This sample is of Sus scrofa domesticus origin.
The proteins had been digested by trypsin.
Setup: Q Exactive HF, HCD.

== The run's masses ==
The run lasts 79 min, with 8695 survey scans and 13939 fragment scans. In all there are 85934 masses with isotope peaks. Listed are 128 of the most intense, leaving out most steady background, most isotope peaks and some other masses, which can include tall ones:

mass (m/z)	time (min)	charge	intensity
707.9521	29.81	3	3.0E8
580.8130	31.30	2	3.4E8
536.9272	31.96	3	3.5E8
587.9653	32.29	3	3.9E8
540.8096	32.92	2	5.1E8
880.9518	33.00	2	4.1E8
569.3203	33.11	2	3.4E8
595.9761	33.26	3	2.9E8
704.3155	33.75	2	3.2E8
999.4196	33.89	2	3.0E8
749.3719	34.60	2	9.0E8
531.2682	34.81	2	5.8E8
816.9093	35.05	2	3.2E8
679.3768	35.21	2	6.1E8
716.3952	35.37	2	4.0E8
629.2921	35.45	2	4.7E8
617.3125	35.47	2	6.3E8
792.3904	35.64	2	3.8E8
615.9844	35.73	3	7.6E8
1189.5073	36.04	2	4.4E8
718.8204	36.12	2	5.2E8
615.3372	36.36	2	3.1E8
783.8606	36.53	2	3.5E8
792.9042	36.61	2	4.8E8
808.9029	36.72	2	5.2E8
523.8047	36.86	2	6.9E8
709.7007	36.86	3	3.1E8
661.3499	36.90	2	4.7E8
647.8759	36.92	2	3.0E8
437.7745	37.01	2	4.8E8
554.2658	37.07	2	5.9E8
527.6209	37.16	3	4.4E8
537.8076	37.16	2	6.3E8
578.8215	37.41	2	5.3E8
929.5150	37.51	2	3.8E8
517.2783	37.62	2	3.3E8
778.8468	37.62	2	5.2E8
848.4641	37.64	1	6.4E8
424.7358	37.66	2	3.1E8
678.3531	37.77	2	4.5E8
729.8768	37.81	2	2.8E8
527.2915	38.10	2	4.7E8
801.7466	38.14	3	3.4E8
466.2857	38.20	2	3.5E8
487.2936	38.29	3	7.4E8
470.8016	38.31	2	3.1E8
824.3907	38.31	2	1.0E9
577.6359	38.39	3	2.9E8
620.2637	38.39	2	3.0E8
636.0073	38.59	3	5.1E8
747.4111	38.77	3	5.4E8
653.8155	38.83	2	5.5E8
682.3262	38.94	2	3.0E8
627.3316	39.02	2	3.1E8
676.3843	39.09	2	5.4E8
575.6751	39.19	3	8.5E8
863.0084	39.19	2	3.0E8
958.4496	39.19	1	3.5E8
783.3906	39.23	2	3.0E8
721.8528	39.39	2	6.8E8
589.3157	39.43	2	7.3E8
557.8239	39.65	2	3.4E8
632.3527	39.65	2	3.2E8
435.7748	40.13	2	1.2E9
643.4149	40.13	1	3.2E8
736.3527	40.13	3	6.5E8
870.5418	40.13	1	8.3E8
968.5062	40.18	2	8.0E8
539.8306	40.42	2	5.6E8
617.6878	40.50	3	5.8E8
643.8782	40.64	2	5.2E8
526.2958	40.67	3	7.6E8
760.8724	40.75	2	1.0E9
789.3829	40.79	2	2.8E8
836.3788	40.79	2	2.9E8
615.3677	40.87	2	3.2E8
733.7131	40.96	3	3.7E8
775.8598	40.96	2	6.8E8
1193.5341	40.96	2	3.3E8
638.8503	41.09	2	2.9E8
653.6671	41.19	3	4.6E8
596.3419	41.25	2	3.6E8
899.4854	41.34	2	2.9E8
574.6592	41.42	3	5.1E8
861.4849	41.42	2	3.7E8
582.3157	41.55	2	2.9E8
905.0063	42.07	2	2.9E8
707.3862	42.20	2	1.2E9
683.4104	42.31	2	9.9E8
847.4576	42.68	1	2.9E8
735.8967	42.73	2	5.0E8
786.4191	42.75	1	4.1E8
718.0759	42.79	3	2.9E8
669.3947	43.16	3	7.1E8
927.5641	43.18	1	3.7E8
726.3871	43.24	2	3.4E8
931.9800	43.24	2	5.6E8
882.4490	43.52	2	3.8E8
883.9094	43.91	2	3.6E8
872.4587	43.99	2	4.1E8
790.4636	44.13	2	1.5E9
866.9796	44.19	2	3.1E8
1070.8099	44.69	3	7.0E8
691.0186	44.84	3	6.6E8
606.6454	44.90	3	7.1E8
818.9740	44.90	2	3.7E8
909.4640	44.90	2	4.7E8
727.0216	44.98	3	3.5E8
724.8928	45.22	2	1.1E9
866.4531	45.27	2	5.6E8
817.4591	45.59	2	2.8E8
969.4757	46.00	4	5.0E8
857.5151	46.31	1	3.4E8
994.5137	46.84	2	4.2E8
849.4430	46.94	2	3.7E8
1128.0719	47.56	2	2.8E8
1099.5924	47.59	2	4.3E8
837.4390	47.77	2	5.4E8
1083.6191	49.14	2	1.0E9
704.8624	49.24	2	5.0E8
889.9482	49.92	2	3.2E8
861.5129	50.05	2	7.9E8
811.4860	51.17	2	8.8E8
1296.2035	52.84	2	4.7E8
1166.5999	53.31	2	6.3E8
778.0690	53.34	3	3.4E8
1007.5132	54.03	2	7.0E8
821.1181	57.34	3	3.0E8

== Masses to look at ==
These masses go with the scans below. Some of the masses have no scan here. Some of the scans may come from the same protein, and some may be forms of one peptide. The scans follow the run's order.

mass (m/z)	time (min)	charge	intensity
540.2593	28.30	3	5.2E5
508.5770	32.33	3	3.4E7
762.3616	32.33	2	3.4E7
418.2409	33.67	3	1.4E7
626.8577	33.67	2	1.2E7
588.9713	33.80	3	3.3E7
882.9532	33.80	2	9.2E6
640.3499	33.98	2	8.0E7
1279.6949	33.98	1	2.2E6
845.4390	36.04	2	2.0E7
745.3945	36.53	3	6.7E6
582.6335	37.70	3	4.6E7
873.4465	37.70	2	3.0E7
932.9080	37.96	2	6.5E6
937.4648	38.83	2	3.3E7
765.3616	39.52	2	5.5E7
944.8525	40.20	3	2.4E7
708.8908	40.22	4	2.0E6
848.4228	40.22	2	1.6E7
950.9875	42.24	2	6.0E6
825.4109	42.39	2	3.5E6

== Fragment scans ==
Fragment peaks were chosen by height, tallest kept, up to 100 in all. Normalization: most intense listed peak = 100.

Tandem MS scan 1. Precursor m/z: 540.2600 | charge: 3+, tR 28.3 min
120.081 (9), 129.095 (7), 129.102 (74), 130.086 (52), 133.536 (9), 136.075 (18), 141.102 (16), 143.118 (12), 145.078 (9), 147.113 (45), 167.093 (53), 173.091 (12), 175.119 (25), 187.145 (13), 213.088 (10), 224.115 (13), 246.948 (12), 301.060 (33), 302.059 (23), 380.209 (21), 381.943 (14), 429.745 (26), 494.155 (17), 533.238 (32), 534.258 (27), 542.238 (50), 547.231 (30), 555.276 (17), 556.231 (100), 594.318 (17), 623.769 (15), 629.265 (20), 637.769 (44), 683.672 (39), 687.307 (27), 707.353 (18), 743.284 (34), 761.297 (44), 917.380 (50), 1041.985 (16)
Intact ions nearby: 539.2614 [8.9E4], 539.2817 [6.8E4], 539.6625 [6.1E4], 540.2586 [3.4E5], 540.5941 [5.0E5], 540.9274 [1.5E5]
Assignment: EAC(cam)REDVGH(cam)YVVK
Conf.: fairly confident
Lower-ranked matches: n/a
Marked peaks:
129.102	y1-H2O
130.086	y1-NH3
136.075	Imm-Y
147.113	y1
173.091	a2
380.209	y6^2+
429.745	y7^2+
534.258	p-H2O^3+
547.231	b9-H2O^2+
556.231	b9^2+
637.769	b10^2+
687.307	b11^2+
743.284	b6-H2O
761.297	b6
917.380	b8

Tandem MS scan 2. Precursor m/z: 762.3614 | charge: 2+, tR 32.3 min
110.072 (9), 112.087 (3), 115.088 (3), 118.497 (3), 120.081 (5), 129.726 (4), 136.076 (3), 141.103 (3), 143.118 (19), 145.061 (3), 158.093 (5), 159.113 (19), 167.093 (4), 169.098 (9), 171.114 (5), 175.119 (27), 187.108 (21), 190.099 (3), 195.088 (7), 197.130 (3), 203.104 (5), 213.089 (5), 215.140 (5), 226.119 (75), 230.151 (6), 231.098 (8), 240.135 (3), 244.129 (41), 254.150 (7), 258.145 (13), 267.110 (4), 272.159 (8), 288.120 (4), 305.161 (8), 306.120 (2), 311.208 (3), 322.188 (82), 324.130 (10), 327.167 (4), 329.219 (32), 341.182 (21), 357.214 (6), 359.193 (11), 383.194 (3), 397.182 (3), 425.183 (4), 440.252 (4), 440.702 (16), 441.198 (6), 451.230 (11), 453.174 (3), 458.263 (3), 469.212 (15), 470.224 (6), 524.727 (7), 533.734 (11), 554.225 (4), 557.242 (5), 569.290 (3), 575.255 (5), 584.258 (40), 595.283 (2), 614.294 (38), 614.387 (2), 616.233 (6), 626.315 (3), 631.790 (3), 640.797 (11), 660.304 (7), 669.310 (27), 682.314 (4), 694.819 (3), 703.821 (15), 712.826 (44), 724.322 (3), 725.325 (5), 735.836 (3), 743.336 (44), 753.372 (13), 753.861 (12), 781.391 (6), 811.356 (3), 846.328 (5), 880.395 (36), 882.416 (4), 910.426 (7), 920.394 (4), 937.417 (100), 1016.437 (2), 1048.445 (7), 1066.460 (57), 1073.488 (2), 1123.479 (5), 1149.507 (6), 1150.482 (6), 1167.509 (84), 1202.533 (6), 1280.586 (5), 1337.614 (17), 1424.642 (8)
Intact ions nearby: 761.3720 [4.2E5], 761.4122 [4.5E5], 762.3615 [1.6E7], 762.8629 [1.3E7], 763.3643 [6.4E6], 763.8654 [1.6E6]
Assignment: VSGLTEGHEYEFR
Conf.: confident
Lower-ranked matches: n/a
Marked peaks:
110.072	Imm-H
112.087	Imm-R-NH3
120.081	Imm-F
136.076	Imm-Y
143.118	int GL-CO
145.061	int SG
158.093	y1-NH3
159.113	a2
167.093	int GH-CO
169.098	b2-H2O
171.114	int GL
175.119	y1
187.108	b2
195.088	int GH
197.130	int LT-H2O
203.104	int TE-CO
213.089	int TE-H2O
215.140	int LT
226.119	b3-H2O
231.098	int TE
240.135	int SGL-H2O
244.129	b3
254.150	int GLT-H2O
258.145	int SGL
267.110	int HE
272.159	int GLT
288.120	int TEG
305.161	y2-NH3
306.120	int EGH-H2O
322.188	y2
324.130	int EGH
329.219	a4
357.214	b4
359.193	int SGLT
440.252	b5-H2O
440.702	y6^2+
451.230	y3
453.174	int EGHE
458.263	b5
469.212	y7^2+
524.727	y8-H2O^2+
533.734	y8^2+
569.290	b6-H2O
575.255	y9-H2O^2+
584.258	y9^2+
614.294	y4
626.315	b7-H2O
631.790	y10-H2O^2+
640.797	y10^2+
660.304	y11-H2O^2+
669.310	y11^2+
703.821	y12-H2O^2+
712.826	y12^2+
725.325	y5-H2O
743.336	y5
781.391	b8
880.395	y6
910.426	b9
920.394	y7-NH3
937.417	y7
1048.445	y8-H2O
1066.460	y8
1073.488	b10
1149.507	y9-H2O
1150.482	y9-NH3
1167.509	y9
1202.533	b11
1280.586	y10
1337.614	y11
1424.642	y12

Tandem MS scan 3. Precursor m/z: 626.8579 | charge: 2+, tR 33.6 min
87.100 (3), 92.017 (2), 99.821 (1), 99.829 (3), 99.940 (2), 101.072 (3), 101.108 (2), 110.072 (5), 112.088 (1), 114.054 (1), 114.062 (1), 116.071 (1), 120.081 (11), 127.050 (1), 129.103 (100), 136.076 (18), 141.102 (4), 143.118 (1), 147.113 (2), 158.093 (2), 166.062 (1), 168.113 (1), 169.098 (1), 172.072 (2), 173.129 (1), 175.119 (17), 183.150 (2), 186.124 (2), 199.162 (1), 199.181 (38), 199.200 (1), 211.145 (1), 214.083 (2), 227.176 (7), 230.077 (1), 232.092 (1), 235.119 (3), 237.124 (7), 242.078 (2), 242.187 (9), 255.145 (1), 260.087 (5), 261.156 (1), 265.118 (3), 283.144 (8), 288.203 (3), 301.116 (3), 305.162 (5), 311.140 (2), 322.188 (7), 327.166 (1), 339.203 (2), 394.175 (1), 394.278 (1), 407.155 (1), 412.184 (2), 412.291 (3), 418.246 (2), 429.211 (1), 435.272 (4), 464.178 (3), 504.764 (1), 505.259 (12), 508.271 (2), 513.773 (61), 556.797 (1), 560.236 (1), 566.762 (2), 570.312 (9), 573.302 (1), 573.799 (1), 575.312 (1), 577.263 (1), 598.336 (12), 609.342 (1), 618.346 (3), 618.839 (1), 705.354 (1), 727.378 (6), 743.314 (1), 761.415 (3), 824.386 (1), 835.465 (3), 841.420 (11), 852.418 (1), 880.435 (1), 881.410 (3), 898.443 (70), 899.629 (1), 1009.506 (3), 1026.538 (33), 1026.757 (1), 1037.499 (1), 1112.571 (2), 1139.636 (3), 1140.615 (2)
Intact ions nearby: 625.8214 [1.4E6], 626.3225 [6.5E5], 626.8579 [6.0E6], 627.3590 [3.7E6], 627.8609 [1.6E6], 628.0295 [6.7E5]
Assignment: LLKGNEYIFR
Conf.: tentative
Lower-ranked matches: IIKGNEYIFR (tentative)
Marked peaks under the best match:
101.108	Imm-K
112.088	Imm-R-NH3
120.081	Imm-F
136.076	Imm-Y
158.093	y1-NH3
172.072	int GN
175.119	y1
186.124	int KG
199.181	a2
227.176	b2
242.187	int LK
301.116	int GNE
305.162	y2-NH3
322.188	y2
394.278	b4-H2O
407.155	int NEY
412.291	b4
418.246	y3-NH3
429.211	int KGNE
435.272	y3
464.178	int GNEY
504.764	y8-H2O^2+
505.259	y8-NH3^2+
513.773	y8^2+
570.312	y9^2+
598.336	y4
618.346	p-NH3^2+
727.378	y5
841.420	y6
880.435	y7-H2O
881.410	y7-NH3
898.443	y7
1009.506	y8-NH3
1026.538	y8

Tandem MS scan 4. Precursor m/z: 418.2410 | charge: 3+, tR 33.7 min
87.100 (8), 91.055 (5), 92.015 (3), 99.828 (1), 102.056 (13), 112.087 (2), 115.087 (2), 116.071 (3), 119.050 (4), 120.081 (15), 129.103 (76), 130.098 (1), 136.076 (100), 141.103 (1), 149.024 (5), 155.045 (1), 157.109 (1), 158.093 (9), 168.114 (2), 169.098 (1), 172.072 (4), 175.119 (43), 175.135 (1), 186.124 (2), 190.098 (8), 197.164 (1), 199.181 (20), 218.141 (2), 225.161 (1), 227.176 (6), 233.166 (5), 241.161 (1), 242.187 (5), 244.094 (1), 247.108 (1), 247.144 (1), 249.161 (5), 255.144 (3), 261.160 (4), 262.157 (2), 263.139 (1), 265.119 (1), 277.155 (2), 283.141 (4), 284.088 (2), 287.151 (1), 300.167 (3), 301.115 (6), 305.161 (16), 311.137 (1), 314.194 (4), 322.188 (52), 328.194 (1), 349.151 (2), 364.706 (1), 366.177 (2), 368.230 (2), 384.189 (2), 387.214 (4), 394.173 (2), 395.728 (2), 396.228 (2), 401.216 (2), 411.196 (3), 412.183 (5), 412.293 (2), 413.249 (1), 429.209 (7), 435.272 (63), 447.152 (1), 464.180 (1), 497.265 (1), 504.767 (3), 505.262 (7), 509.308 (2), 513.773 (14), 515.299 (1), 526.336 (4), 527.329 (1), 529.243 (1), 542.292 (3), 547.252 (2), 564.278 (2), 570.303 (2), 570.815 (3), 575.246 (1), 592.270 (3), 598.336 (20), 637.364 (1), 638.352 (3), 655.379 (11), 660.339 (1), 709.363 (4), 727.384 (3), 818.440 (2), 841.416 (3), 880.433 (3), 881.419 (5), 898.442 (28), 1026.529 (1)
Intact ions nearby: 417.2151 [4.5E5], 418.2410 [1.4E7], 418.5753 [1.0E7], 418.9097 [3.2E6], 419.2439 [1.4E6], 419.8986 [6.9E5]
Assignment: LLKGNEYIFR
Conf.: tentative
Lower-ranked matches: IIKGNEYIFR (tentative)
Marked peaks under the best match:
102.056	Imm-E
112.087	Imm-R-NH3
120.081	Imm-F
136.076	Imm-Y
157.109	y1-H2O
158.093	y1-NH3
172.072	int GN
175.119	y1
186.124	int KG
199.181	a2
218.141	y3^2+
227.176	b2
233.166	int IF-CO
242.187	int LK
244.094	int NE
249.161	int YI-CO
261.160	int IF
277.155	int YI
300.167	int KGN
301.115	int GNE
305.161	y2-NH3
322.188	y2
328.194	b6^2+
401.216	b7-NH3^2+
412.293	b4
413.249	int LKGN
429.209	int KGNE
435.272	y3
464.180	int GNEY
504.767	y8-H2O^2+
505.262	y8-NH3^2+
509.308	b5-NH3
513.773	y8^2+
526.336	b5
598.336	y4
637.364	b6-H2O
638.352	b6-NH3
655.379	b6
709.363	y5-H2O
727.384	y5
818.440	b7
841.416	y6
880.433	y7-H2O
881.419	y7-NH3
898.442	y7

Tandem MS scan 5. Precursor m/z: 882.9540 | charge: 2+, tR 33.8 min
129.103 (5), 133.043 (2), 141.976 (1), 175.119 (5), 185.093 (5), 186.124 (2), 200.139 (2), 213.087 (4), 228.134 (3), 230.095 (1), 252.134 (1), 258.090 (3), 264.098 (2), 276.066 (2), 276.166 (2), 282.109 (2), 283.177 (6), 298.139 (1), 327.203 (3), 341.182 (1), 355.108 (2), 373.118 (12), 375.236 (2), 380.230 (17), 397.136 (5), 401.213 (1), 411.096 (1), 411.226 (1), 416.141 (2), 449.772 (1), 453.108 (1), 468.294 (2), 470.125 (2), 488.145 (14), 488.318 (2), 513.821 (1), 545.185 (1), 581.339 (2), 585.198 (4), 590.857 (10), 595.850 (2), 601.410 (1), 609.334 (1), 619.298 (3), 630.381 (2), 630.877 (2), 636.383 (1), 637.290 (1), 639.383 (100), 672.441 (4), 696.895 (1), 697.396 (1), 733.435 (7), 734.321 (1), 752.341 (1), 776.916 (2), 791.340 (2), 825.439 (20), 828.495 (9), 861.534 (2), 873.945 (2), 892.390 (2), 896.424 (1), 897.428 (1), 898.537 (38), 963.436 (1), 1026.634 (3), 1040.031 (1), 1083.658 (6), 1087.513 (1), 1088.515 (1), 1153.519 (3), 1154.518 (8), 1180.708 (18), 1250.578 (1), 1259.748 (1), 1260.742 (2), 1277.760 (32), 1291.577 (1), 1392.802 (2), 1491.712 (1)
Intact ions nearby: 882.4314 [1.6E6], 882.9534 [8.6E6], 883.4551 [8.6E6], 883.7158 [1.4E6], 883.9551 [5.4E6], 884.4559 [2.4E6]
Assignment: DPC(cam)DPPGKPEAIIVTR
Conf.: confident
Lower-ranked matches: n/a
Marked peaks:
133.043	Imm-C(cam)
175.119	y1
185.093	a2
186.124	int GK
213.087	b2
230.095	int PC(cam)-CO
252.134	int PPG
258.090	int PC(cam)
276.066	int C(cam)D
276.166	y2
283.177	int PGK
298.139	int PEA
355.108	b3-H2O
373.118	b3
375.236	y3
380.230	int PPGK
411.226	int PEAI
449.772	y8^2+
488.145	b4
488.318	y4
513.821	y9^2+
585.198	b5
590.857	y11^2+
601.410	y5
630.381	y12-H2O^2+
630.877	y12-H2O^2+ isotope
639.383	y12^2+
672.441	y6
696.895	y13^2+
697.396	y13^2+ isotope
776.916	y14^2+
825.439	y15^2+
873.945	p-H2O^2+
898.537	y8
1026.634	y9
1083.658	y10
1180.708	y11
1259.748	y12-H2O
1260.742	y12-NH3
1277.760	y12

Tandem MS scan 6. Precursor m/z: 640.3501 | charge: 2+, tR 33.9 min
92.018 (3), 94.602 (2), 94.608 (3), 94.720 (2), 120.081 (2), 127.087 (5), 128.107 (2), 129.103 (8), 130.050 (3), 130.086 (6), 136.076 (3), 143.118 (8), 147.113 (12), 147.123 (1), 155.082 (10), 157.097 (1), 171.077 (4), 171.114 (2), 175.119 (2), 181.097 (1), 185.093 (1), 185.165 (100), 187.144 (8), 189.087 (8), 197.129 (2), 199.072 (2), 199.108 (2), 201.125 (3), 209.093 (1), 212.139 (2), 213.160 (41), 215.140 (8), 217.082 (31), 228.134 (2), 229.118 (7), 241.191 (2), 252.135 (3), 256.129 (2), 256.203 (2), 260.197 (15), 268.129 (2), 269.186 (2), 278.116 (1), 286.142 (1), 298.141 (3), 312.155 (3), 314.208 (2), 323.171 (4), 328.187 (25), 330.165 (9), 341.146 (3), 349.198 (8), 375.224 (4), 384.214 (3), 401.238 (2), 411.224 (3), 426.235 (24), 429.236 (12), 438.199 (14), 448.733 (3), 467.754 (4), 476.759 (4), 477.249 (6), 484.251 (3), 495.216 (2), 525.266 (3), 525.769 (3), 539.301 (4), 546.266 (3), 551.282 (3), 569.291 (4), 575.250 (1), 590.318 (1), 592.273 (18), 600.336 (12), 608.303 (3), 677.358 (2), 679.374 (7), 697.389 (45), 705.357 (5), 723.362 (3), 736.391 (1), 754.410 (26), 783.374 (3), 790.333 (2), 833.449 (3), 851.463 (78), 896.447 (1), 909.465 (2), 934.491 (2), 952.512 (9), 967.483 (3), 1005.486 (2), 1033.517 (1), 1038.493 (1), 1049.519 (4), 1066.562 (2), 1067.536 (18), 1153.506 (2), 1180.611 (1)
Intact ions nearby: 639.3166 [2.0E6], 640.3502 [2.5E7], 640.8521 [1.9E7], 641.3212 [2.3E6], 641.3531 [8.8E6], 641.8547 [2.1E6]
Assignment: VLDTPGPPQDLK
Conf.: confident
Lower-ranked matches: n/a
Marked peaks:
127.087	int PG-CO
129.103	y1-H2O
130.086	y1-NH3
147.113	y1
155.082	int PG
171.114	int TP-CO
181.097	int TP-H2O
185.165	a2
189.087	int DT-CO
199.072	int DT-H2O
199.108	int TP
201.125	int LD-CO
213.160	b2
217.082	int DT
229.118	int LD
252.135	int PGP
256.129	int TPG
260.197	y2
312.155	int LDT-H2O
323.171	int PPQ
328.187	b3
330.165	int LDT
341.146	int PQD
349.198	y6^2+
375.224	y3
401.238	a4
411.224	b4-H2O
426.235	y8^2+
429.236	b4
438.199	int PPQD
467.754	y9-H2O^2+
476.759	y9^2+
477.249	int PGPPQ
525.266	y10-H2O^2+
525.769	y10-H2O^2+ isotope
551.282	int PPQDL
592.273	int PGPPQD
600.336	y5
679.374	y6-H2O
697.389	y6
754.410	y7
833.449	y8-H2O
851.463	y8
934.491	y9-H2O
952.512	y9
1049.519	y10-H2O
1067.536	y10

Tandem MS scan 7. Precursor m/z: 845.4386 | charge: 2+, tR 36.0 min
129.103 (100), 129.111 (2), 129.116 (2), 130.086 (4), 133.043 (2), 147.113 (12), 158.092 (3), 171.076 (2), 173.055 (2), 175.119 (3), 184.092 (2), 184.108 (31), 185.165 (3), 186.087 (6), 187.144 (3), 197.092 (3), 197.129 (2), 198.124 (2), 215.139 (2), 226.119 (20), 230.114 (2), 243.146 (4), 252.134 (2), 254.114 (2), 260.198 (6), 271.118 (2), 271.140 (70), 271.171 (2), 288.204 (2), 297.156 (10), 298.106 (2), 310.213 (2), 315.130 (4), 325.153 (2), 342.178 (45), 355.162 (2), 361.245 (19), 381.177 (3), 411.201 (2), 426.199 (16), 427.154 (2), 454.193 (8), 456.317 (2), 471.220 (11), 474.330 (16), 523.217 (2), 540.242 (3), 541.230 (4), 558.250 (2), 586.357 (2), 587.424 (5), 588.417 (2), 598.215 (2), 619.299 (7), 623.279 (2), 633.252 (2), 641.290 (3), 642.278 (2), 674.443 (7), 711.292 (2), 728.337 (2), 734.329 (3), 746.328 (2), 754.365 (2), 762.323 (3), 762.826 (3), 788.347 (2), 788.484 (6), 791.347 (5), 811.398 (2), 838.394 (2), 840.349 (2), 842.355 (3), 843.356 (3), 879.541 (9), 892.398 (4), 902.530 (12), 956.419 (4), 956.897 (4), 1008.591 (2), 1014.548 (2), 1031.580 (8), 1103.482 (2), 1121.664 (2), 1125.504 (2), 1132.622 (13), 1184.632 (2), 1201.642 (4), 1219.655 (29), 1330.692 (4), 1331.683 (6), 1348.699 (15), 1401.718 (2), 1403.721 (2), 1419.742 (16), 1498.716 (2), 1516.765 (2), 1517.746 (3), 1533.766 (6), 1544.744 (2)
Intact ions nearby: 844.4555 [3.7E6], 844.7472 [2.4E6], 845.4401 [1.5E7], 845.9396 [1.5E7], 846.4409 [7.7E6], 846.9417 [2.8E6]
Assignment: (cam)-VNAESTENNSLLTIK
Conf.: leaning
Lower-ranked matches: n/a
Marked peaks:
129.103	a1
130.086	y1-NH3
147.113	y1
158.092	int NA-CO
186.087	int NA
187.144	int LT-CO
197.129	int LT-H2O
215.139	int LT
243.146	a2
254.114	b2-NH3
260.198	y2
271.140	b2
315.130	int NAE
325.153	b3-NH3
342.178	b3
361.245	y3
454.193	b4-NH3
456.317	y4-H2O
471.220	b4
474.330	y4
540.242	b5-H2O
541.230	b5-NH3
558.250	b5
641.290	b6-H2O
642.278	b6-NH3
674.443	y6
788.347	b7
788.484	y7
902.530	y8
1014.548	y9-NH3
1031.580	y9
1132.622	y10
1201.642	y11-H2O
1219.655	y11
1330.692	y12-H2O
1331.683	y12-NH3
1348.699	y12
1401.718	y13-H2O
1419.742	y13
1516.765	y14-NH3
1533.766	y14

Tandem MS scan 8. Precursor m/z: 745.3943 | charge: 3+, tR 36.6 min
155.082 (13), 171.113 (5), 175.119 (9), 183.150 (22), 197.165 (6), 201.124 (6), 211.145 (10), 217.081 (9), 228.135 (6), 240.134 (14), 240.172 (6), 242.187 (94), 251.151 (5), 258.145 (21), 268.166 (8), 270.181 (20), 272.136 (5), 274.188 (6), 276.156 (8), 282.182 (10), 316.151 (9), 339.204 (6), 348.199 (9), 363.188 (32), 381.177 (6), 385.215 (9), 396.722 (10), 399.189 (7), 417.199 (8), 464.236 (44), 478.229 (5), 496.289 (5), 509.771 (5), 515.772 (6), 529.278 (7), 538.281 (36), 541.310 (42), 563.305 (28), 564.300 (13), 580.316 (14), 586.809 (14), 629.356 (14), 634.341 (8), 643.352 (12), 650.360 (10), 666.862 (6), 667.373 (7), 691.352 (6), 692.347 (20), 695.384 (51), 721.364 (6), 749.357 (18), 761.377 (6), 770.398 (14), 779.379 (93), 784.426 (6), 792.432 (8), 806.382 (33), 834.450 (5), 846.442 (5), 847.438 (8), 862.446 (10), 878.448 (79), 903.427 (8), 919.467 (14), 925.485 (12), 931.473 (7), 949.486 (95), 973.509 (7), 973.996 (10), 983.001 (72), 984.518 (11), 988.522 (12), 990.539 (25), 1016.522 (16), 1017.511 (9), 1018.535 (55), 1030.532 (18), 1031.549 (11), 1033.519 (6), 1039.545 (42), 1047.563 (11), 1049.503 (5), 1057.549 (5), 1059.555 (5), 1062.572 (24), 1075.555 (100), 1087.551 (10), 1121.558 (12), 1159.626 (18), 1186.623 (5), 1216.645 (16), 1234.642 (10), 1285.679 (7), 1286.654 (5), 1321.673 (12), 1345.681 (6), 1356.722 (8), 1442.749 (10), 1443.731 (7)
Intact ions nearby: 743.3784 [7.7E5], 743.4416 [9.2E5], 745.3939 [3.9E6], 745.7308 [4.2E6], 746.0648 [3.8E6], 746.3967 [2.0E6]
Assignment: (cam)-VLDRPGPPEGPLAVSEVTSEK
Conf.: leaning
Lower-ranked matches: n/a
Marked peaks:
155.082	int PG
171.113	int AV
183.150	int PL-CO
201.124	int VT
211.145	int PL
217.081	int SE
242.187	a2
258.145	y2-H2O
268.166	int GPL
270.181	b2
272.136	int DR
276.156	y2
282.182	int PLA
316.151	int VSE
339.204	int GPLA
348.199	b6^2+
363.188	y3
381.177	int GPPE
396.722	b7^2+
417.199	int SEVT
464.236	y4
478.229	int PGPPE
509.771	b9^2+
529.278	b10-H2O^2+
538.281	b10^2+
541.310	b4
563.305	y5
580.316	y11^2+
586.809	b11^2+
634.341	b12-H2O^2+
643.352	b12^2+
692.347	y6
695.384	b6
761.377	y7-H2O
770.398	y15^2+
779.379	y7
792.432	b7
847.438	y17^2+
878.448	y8
925.485	y18^2+
931.473	y9-H2O
949.486	y9
973.996	y19-H2O^2+
983.001	y19^2+
990.539	a9
1018.535	b9
1030.532	y20-H2O^2+
1039.545	y20^2+
1047.563	a10
1057.549	b10-H2O
1062.572	y10
1075.555	b10
1159.626	y11
1216.645	y12
1285.679	b12
1345.681	y13
1356.722	b13
1442.749	y14

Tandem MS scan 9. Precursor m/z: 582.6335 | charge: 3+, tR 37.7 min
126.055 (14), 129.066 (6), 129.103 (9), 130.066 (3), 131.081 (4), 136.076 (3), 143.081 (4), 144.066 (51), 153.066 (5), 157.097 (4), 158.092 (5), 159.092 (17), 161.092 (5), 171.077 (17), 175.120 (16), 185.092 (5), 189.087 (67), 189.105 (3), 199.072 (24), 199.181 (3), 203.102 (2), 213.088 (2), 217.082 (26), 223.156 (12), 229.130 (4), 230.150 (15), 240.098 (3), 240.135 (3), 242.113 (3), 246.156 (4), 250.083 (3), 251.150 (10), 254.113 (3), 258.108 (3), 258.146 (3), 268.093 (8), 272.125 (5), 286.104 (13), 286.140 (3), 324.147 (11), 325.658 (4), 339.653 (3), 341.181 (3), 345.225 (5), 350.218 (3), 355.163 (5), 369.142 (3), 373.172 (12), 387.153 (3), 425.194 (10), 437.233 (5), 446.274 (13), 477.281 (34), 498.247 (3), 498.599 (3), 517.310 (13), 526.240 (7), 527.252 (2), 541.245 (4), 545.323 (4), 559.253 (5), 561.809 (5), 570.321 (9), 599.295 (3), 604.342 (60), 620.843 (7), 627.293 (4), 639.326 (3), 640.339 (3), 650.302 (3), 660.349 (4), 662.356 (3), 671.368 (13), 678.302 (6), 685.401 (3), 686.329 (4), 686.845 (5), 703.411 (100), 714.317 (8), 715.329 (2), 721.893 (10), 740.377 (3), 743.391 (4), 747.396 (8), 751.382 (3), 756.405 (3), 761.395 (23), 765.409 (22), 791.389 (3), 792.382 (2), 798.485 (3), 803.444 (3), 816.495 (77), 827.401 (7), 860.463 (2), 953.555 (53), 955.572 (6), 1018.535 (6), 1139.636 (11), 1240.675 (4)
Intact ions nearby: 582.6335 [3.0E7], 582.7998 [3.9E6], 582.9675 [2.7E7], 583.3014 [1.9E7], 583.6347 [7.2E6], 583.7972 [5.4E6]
Assignment: DTSTTTWHIVSATVAR
Conf.: confident
Lower-ranked matches: n/a
Marked peaks:
158.092	y1-NH3
159.092	Imm-W
175.120	y1
185.092	int TT-H2O
189.087	a2
199.072	b2-H2O
203.102	int TT
217.082	b2
223.156	int HI-CO
229.130	y2-NH3
240.135	int VSA-H2O
246.156	y2
251.150	int HI
258.146	int VSA
286.104	b3-H2O
324.147	int WH
345.225	y3
350.218	int HIV
387.153	b4-H2O
425.194	int TWH
437.233	int WHI
446.274	y4
477.281	y9^2+
517.310	y5
526.240	int TTWH
561.809	y10-NH3^2+
570.321	y10^2+
604.342	y6
620.843	y11^2+
671.368	y12^2+
685.401	y7-H2O
703.411	y7
721.893	y13^2+
756.405	y14-H2O^2+
765.409	y14^2+
798.485	y8-H2O
816.495	y8
953.555	y9
1139.636	y10
1240.675	y11

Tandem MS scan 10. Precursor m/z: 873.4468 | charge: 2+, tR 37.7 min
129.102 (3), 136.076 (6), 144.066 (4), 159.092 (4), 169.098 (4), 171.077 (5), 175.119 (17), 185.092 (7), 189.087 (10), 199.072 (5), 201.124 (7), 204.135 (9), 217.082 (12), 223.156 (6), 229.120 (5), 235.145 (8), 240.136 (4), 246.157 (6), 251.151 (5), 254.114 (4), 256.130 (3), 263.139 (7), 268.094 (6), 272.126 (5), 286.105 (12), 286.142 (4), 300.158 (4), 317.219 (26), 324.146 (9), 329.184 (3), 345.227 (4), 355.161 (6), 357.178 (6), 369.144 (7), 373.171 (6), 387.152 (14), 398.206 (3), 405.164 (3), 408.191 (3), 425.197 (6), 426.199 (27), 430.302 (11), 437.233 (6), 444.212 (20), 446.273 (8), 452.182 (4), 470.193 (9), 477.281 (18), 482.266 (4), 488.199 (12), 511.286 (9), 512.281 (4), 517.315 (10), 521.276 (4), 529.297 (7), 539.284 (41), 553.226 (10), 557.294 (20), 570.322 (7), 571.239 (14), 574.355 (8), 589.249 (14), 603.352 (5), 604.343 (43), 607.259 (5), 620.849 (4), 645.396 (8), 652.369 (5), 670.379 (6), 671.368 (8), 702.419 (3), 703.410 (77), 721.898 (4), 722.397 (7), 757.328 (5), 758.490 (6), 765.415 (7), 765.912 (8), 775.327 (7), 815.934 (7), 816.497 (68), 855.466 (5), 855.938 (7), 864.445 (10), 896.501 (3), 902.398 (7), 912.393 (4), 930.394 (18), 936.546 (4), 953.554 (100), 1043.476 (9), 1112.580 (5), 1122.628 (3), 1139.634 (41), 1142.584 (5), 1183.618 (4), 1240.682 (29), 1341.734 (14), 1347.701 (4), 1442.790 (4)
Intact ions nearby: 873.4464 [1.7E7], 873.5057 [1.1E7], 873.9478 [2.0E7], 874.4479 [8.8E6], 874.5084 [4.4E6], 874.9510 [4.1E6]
The same neutral mass as scan 9, at another charge and at about the same time. The peaks in common include scan 9's y9^2+, y10, y10^2+, y11, y11^2+, y12^2+, y13^2+ and y14^2+.
Assignment: DTSTTTWHIVSATVAR
Conf.: confident
Lower-ranked matches: n/a
Marked peaks:
159.092	Imm-W
175.119	y1
189.087	a2
199.072	b2-H2O
201.124	int TV
217.082	b2
223.156	int HI-CO
246.157	y2
251.151	int HI
286.105	b3-H2O
324.146	int WH
345.227	y3
387.152	b4-H2O
405.164	b4
425.197	int TWH
437.233	int WHI
446.273	y4
477.281	y9^2+
488.199	b5-H2O
517.315	y5
570.322	y10^2+
589.249	b6-H2O
604.343	y6
607.259	b6
620.849	y11^2+
671.368	y12^2+
703.410	y7
721.898	y13^2+
722.397	y13^2+ isotope
765.415	y14^2+
765.912	y14^2+ isotope
775.327	b7-H2O
815.934	y15^2+
816.497	y8
864.445	p-H2O^2+
902.398	a8
912.393	b8-H2O
930.394	b8
953.554	y9
1043.476	b9
1139.634	y10
1240.682	y11
1341.734	y12
1442.790	y13

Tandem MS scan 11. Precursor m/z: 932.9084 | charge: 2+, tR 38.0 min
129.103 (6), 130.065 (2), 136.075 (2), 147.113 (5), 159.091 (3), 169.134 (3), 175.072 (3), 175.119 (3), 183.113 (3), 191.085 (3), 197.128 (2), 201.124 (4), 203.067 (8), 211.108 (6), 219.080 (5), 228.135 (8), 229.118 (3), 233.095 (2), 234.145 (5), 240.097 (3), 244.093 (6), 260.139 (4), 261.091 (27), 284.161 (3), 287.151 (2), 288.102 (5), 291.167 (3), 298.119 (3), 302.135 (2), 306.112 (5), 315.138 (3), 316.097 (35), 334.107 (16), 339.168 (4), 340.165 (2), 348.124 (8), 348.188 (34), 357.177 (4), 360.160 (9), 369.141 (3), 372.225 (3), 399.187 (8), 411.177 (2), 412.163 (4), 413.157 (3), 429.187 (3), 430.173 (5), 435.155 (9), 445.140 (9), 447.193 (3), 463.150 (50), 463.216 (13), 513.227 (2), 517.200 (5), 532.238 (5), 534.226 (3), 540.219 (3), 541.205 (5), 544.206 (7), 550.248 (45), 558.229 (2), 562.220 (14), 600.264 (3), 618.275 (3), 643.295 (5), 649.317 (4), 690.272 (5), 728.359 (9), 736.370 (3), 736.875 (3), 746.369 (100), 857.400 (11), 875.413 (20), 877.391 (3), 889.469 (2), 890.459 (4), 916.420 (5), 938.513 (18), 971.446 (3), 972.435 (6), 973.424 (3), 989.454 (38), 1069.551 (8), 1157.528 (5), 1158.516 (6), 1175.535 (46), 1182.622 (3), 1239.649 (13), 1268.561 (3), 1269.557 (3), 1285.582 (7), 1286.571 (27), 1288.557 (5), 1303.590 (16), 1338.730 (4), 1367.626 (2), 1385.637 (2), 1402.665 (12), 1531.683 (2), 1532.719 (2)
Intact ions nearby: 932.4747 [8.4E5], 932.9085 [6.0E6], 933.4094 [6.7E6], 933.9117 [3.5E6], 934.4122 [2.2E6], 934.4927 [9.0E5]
Assignment: DSMEVQWNEPVSDGGSK
Conf.: confident
Lower-ranked matches: n/a
Marked peaks:
129.103	y1-H2O
147.113	y1
159.091	Imm-W
169.134	int PV-CO
175.072	a2
191.085	int SM-CO
197.128	int PV
201.124	int EV-CO
203.067	b2
211.108	int EV-H2O
219.080	int SM
228.135	int VQ
229.118	int EV
233.095	int ME-CO
234.145	y2
244.093	int NE
261.091	int ME
284.161	int PVS
291.167	y3
302.135	int VSD
306.112	a3
316.097	b3-H2O
334.107	b3
339.168	int EVQ-H2O
348.124	int SME
348.188	y4
357.177	int EVQ
360.160	int MEV
399.187	int PVSD
412.163	int WNE-H2O
429.187	int QWN
430.173	int WNE
435.155	a4
445.140	b4-H2O
447.193	int SMEV
463.150	b4
463.216	y5
532.238	y6-H2O
534.226	a5
544.206	b5-H2O
550.248	y6
558.229	int QWNE
562.220	b5
643.295	y12-H2O^2+
649.317	y7
690.272	b6
728.359	y8-H2O
746.369	y8
857.400	y9-H2O
875.413	y9
971.446	y10-H2O
972.435	y10-NH3
989.454	y10
1157.528	y11-H2O
1158.516	y11-NH3
1175.535	y11
1285.582	y12-H2O
1286.571	y12-NH3
1303.590	y12
1385.637	y13-NH3
1402.665	y13

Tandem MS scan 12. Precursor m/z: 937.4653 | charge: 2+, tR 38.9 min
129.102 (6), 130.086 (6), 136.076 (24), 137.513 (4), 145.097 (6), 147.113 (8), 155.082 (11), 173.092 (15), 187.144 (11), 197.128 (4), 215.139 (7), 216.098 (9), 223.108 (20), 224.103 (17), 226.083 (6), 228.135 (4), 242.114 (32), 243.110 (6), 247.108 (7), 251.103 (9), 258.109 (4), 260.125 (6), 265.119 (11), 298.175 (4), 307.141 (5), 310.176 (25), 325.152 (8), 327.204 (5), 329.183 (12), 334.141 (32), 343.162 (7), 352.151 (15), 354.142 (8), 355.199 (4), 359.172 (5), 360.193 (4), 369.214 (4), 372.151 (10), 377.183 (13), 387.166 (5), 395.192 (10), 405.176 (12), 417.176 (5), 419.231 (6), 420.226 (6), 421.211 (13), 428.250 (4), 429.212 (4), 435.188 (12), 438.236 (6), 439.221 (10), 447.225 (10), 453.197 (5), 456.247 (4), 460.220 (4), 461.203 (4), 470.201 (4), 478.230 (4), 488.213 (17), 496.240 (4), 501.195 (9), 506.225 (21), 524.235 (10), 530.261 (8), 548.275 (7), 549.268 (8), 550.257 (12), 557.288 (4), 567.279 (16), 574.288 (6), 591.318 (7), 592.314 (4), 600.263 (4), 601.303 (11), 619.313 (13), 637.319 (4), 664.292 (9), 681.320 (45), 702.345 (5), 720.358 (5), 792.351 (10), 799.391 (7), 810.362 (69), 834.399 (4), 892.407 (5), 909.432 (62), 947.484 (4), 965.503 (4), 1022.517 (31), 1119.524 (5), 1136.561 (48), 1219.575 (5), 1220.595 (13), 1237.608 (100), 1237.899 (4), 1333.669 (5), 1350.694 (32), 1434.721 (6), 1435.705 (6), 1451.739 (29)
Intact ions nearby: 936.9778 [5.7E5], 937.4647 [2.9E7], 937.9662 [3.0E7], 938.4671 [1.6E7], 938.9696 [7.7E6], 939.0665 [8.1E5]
Assignment: ATSYTITNLVENQEYK
Conf.: confident
Lower-ranked matches: n/a
Marked peaks:
129.102	y1-H2O
130.086	y1-NH3
136.076	Imm-Y
145.097	a2
147.113	y1
155.082	b2-H2O
173.092	b2
187.144	int TI-CO
197.128	int TI-H2O
215.139	int TI
216.098	int TN
223.108	int SY-CO
228.135	int NL
242.114	b3-H2O
243.110	int NQ
247.108	int YT-H2O
251.103	int SY
258.109	int QE
260.125	b3
265.119	int YT
310.176	y2
325.152	int VEN-H2O
327.204	int NLV
329.183	int ITN
334.141	int TSY-H2O
343.162	int VEN
352.151	int TSY
354.142	int ENQ-H2O
372.151	int ENQ
405.176	b4-H2O
421.211	y3-H2O
428.250	int TNLV
439.221	y3
453.197	int TSYT
456.247	int NLVE
496.240	a5
501.195	int ENQE
506.225	b5-H2O
524.235	b5
549.268	y4-H2O
550.257	y4-NH3
567.279	y4
619.313	y10^2+
637.319	b6
664.292	y5-NH3
681.320	y5
720.358	b7-H2O
792.351	y6-H2O
799.391	y13-NH3^2+
810.362	y6
834.399	b8-H2O
892.407	y7-NH3
909.432	y7
947.484	b9-H2O
965.503	b9
1022.517	y8
1119.524	y9-NH3
1136.561	y9
1237.608	y10
1333.669	y11-NH3
1350.694	y11
1434.721	y12-NH3
1435.705	b13
1451.739	y12

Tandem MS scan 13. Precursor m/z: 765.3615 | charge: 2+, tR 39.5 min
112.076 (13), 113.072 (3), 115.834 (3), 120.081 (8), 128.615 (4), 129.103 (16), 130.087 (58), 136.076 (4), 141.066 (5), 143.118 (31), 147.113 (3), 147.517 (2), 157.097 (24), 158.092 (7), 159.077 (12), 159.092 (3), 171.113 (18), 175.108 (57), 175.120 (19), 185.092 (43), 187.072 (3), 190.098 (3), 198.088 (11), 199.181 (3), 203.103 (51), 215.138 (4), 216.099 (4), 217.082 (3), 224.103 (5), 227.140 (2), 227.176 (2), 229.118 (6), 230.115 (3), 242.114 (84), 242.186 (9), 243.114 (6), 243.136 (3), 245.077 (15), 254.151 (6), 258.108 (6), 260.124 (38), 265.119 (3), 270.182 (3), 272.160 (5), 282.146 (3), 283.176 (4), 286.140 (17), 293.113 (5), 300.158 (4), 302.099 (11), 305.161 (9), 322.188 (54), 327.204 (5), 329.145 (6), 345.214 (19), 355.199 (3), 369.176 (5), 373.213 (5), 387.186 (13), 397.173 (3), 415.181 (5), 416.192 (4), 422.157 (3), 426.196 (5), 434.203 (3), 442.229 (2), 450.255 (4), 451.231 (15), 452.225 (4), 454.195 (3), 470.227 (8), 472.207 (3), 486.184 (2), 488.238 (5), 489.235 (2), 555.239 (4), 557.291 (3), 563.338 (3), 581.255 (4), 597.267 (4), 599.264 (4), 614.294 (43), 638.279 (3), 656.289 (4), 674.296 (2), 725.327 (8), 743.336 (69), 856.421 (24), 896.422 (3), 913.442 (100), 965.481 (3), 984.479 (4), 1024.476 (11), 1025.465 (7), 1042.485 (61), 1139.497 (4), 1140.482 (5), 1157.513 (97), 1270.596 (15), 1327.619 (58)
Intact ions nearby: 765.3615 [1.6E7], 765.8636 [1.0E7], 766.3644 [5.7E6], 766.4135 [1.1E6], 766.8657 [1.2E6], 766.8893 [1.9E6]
Assignment: TTGLDEGIEYEFR
Conf.: confident
Lower-ranked matches: n/a
Marked peaks:
120.081	Imm-F
136.076	Imm-Y
141.066	int TG-H2O
143.118	int GL-CO
158.092	y1-NH3
159.077	int TG
171.113	int GL
175.108	a2
175.120	y1
185.092	b2-H2O
187.072	int EG
203.103	b2
215.138	int IE-CO
217.082	int DE-CO
229.118	int LD
242.114	b3-H2O
243.136	int IE
245.077	int DE
254.151	int TGL-H2O
260.124	b3
265.119	int EY-CO
272.160	int TGL
282.146	int EGI-H2O
286.140	int GLD
293.113	int EY
300.158	int EGI
302.099	int DEG
305.161	y2-NH3
322.188	y2
355.199	b4-H2O
387.186	int TGLD
415.181	int GLDE
422.157	int EYE
434.203	y3-NH3
451.231	y3
470.227	b5-H2O
488.238	b5
597.267	y4-NH3
599.264	b6-H2O
614.294	y4
656.289	b7-H2O
674.296	b7
725.327	y5-H2O
743.336	y5
856.421	y6
896.422	y7-NH3
913.442	y7
1024.476	y8-H2O
1025.465	y8-NH3
1042.485	y8
1139.497	y9-H2O
1140.482	y9-NH3
1157.513	y9
1270.596	y10
1327.619	y11

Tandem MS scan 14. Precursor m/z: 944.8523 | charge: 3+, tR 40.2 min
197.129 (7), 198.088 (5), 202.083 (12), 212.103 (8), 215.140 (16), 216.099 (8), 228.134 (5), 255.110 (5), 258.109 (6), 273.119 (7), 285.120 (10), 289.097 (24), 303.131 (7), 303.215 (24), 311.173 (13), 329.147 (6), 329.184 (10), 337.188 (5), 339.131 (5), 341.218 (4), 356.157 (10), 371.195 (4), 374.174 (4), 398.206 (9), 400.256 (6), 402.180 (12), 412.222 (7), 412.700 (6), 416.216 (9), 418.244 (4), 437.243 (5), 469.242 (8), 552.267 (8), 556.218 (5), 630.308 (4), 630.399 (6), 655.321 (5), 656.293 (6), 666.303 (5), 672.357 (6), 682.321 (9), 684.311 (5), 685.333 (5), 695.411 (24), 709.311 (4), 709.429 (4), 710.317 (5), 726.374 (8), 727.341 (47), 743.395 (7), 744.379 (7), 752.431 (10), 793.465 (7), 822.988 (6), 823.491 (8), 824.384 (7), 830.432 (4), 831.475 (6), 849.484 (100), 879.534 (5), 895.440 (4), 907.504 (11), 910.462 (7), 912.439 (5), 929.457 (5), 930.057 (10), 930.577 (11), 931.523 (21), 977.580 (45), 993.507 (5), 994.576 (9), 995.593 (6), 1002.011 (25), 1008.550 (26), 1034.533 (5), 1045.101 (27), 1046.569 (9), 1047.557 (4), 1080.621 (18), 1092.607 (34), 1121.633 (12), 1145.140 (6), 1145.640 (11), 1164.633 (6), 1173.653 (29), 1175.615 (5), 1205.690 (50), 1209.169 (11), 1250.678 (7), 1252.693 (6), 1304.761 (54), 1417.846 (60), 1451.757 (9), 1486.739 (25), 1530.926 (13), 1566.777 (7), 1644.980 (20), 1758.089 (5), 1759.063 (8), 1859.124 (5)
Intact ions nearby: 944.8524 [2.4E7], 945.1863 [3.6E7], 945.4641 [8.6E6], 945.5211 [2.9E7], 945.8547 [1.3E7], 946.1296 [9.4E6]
Assignment: LTNSAGEATETLNIIVLDKPGPPTGPVK
Conf.: confident
Lower-ranked matches: n/a
Marked peaks:
197.129	b2-H2O
198.088	int TN-H2O
202.083	int NS
215.140	b2
216.099	int TN
228.134	int LN
255.110	int NSA-H2O
258.109	int AGE
273.119	int NSA
285.120	int TNS-H2O
303.131	int TNS
311.173	b3-H2O
329.147	int AGEA
329.184	b3
341.218	int LNI
398.206	b4-H2O
400.256	y4
416.216	b4
469.242	b5-H2O
656.293	b7-NH3
695.411	y7
709.429	y14^2+
752.431	y8
822.988	y16^2+
823.491	y16^2+ isotope
831.475	y9-H2O
849.484	y9
879.534	y17^2+
930.057	y18^2+
977.580	y10
994.576	y19^2+
1045.101	y20^2+
1080.621	y21^2+
1092.607	y11
1145.140	y22^2+
1145.640	y22^2+ isotope
1173.653	y23^2+
1205.690	y12
1209.169	y24^2+
1252.693	y25^2+
1304.761	y13
1417.846	y14
1530.926	y15
1644.980	y16

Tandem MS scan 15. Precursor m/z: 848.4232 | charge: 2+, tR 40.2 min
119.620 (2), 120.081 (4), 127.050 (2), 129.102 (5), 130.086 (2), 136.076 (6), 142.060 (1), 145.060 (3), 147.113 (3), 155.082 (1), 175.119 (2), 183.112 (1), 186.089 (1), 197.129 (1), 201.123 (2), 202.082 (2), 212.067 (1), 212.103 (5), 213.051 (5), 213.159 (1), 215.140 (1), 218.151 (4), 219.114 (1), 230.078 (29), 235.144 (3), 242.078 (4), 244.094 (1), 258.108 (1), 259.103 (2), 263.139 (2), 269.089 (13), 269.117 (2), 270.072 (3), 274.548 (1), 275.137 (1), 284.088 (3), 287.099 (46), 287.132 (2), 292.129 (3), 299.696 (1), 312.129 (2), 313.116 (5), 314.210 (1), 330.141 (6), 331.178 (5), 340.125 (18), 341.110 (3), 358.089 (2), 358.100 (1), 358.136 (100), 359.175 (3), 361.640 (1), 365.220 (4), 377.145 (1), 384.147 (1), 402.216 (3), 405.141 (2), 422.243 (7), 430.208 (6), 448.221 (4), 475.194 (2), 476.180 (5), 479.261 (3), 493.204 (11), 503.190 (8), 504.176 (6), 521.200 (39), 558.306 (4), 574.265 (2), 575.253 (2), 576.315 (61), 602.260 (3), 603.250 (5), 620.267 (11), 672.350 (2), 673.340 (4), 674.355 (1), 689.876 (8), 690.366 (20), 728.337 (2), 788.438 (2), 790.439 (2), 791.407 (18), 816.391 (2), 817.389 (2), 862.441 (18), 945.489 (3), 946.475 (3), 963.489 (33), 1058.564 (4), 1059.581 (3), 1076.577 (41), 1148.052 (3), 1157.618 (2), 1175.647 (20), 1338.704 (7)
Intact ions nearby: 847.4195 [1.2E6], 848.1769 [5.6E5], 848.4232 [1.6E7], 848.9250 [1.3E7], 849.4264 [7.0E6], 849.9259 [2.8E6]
Assignment: (cam)-DGGAYVLTATNPGGFAK
Conf.: doubtful
Lower-ranked matches: D(cam)GGAYVLTATNPGGFAK (doubtful)
Marked peaks under the best match:
120.081	Imm-F
129.102	y1-H2O
130.086	y1-NH3
136.076	Imm-Y
145.060	a1
147.113	y1
155.082	int PG
186.089	int GGA
197.129	int LT-H2O
201.123	y2-NH3
202.082	a2
212.067	b2-H2O
212.103	int NP
213.159	int VL
215.140	int LT
218.151	y2
219.114	int FA
230.078	b2
235.144	int YV-CO
259.103	a3
263.139	int YV
269.089	b3-H2O
287.099	b3
292.129	int GAY
314.210	int VLT
330.141	a4
340.125	b4-H2O
358.136	b4
359.175	int PGGF
365.220	y3
422.243	y4
430.208	int PGGFA
479.261	y5
493.204	a5
503.190	b5-H2O
521.200	b5
576.315	y6
602.260	b6-H2O
620.267	b6
673.340	y7-NH3
690.366	y7
791.407	y8
816.391	b8-H2O
862.441	y9
945.489	y10-H2O
946.475	y10-NH3
963.489	y10
1058.564	y11-H2O
1076.577	y11
1175.647	y12
1338.704	y13

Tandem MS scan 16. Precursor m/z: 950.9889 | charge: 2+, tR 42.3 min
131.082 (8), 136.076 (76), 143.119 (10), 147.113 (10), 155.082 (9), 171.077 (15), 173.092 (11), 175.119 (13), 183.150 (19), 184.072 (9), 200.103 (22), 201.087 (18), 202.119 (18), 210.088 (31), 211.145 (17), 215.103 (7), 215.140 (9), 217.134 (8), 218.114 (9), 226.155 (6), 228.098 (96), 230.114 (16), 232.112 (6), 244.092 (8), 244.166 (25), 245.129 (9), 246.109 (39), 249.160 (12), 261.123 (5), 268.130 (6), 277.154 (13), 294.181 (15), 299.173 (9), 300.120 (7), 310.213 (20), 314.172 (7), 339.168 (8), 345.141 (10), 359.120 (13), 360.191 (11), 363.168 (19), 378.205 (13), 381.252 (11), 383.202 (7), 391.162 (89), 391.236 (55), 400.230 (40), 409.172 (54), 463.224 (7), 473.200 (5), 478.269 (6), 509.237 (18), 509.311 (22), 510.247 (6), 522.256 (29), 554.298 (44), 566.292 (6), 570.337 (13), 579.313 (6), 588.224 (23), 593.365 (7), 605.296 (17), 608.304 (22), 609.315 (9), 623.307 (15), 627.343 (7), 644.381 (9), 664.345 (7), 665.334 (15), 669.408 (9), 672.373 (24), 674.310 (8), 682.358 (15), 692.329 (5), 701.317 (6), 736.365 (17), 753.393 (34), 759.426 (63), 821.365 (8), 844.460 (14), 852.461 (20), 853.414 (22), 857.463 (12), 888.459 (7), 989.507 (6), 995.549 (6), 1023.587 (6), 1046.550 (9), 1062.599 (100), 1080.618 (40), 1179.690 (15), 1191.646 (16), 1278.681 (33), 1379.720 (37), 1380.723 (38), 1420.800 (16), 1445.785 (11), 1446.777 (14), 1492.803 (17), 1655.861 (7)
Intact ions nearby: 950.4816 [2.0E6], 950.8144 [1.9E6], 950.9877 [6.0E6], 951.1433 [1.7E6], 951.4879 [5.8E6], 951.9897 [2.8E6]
Assignment: (cam)-STYLTSEPIVAQYPFK
Conf.: leaning
Lower-ranked matches: n/a
Marked peaks:
136.076	Imm-Y
147.113	y1
183.150	int PI-CO
200.103	int AQ
211.145	int PI
215.140	int LT
217.134	int PF-CO
218.114	a2
228.098	b2-H2O
245.129	int PF
246.109	b2
261.123	int YP
277.154	y2-NH3
294.181	y2
299.173	int VAQ
310.213	int PIV
360.191	int TYL-H2O
363.168	int AQY
378.205	int TYL
381.252	int PIVA
391.162	b3-H2O
391.236	y3
409.172	b3
509.311	int PIVAQ
522.256	b4
554.298	y4
605.296	b5-H2O
623.307	b5
665.334	y5-NH3
672.373	int PIVAQY
682.358	y5
692.329	b6-H2O
736.365	y6-NH3
753.393	y6
821.365	b7-H2O
852.461	y7
1062.599	y9
1191.646	y10
1278.681	y11
1379.720	y12
1380.723	y12 isotope
1492.803	y13
1655.861	y14

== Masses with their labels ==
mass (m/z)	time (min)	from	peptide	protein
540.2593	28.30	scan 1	EAC(cam)REDVGH(cam)YVVK	Titin (A0A8D0P1X1)
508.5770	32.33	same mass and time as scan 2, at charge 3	VSGLTEGHEYEFR	Titin (A0A8D0P1X1)
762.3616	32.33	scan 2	VSGLTEGHEYEFR	Titin (A0A8D0P1X1)
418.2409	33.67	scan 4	LLKGNEYIFR (I or L uncertain)	Titin (A0A8D0P1X1)
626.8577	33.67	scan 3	LLKGNEYIFR (I or L uncertain)	Titin (A0A8D0P1X1)
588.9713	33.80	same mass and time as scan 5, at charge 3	DPC(cam)DPPGKPEAIIVTR	Titin (A0A8D0P1X1)
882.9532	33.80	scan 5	DPC(cam)DPPGKPEAIIVTR	Titin (A0A8D0P1X1)
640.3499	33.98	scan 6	VLDTPGPPQDLK	Titin (A0A8D0P1X1)
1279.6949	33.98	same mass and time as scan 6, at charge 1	VLDTPGPPQDLK	Titin (A0A8D0P1X1)
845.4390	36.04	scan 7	(cam)-VNAESTENNSLLTIK (uncertain)	Titin (A0A8D0P1X1), if the peptide is right
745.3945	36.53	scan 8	(cam)-VLDRPGPPEGPLAVSEVTSEK (uncertain)	Titin (A0A8D0P1X1), if the peptide is right
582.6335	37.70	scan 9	DTSTTTWHIVSATVAR	Titin (A0A8D0P1X1)
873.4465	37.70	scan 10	DTSTTTWHIVSATVAR	Titin (A0A8D0P1X1)
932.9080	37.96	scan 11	DSMEVQWNEPVSDGGSK	Titin (A0A8D0P1X1)
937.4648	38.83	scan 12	ATSYTITNLVENQEYK	Titin (A0A8D0P1X1)
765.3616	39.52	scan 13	TTGLDEGIEYEFR	Titin (A0A8D0P1X1)
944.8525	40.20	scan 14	LTNSAGEATETLNIIVLDKPGPPTGPVK	Titin (A0A8D0P1X1)
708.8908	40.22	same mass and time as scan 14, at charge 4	LTNSAGEATETLNIIVLDKPGPPTGPVK	Titin (A0A8D0P1X1)
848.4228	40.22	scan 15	(cam)-DGGAYVLTATNPGGFAK (only a guess)	Titin (A0A8D0P1X1), if the peptide is right
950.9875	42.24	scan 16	(cam)-STYLTSEPIVAQYPFK (uncertain)	Titin (A0A8D0P1X1), if the peptide is right
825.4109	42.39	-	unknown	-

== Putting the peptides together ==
- Scans 1, 2, 3, 4, 5, 6, 9, 10, 11, 12, 13 and 14: 10 peptides of Titin (A0A8D0P1X1). These scans cover residues 15227-15236, 15324-15336, 15421-15436, 15556-15567, 15817-15857, 15890-15905, 15963-15979, 16010-16022 and 16045-16060 of its 27034 residues. Scans 7, 8, 15 and 16 may belong here too.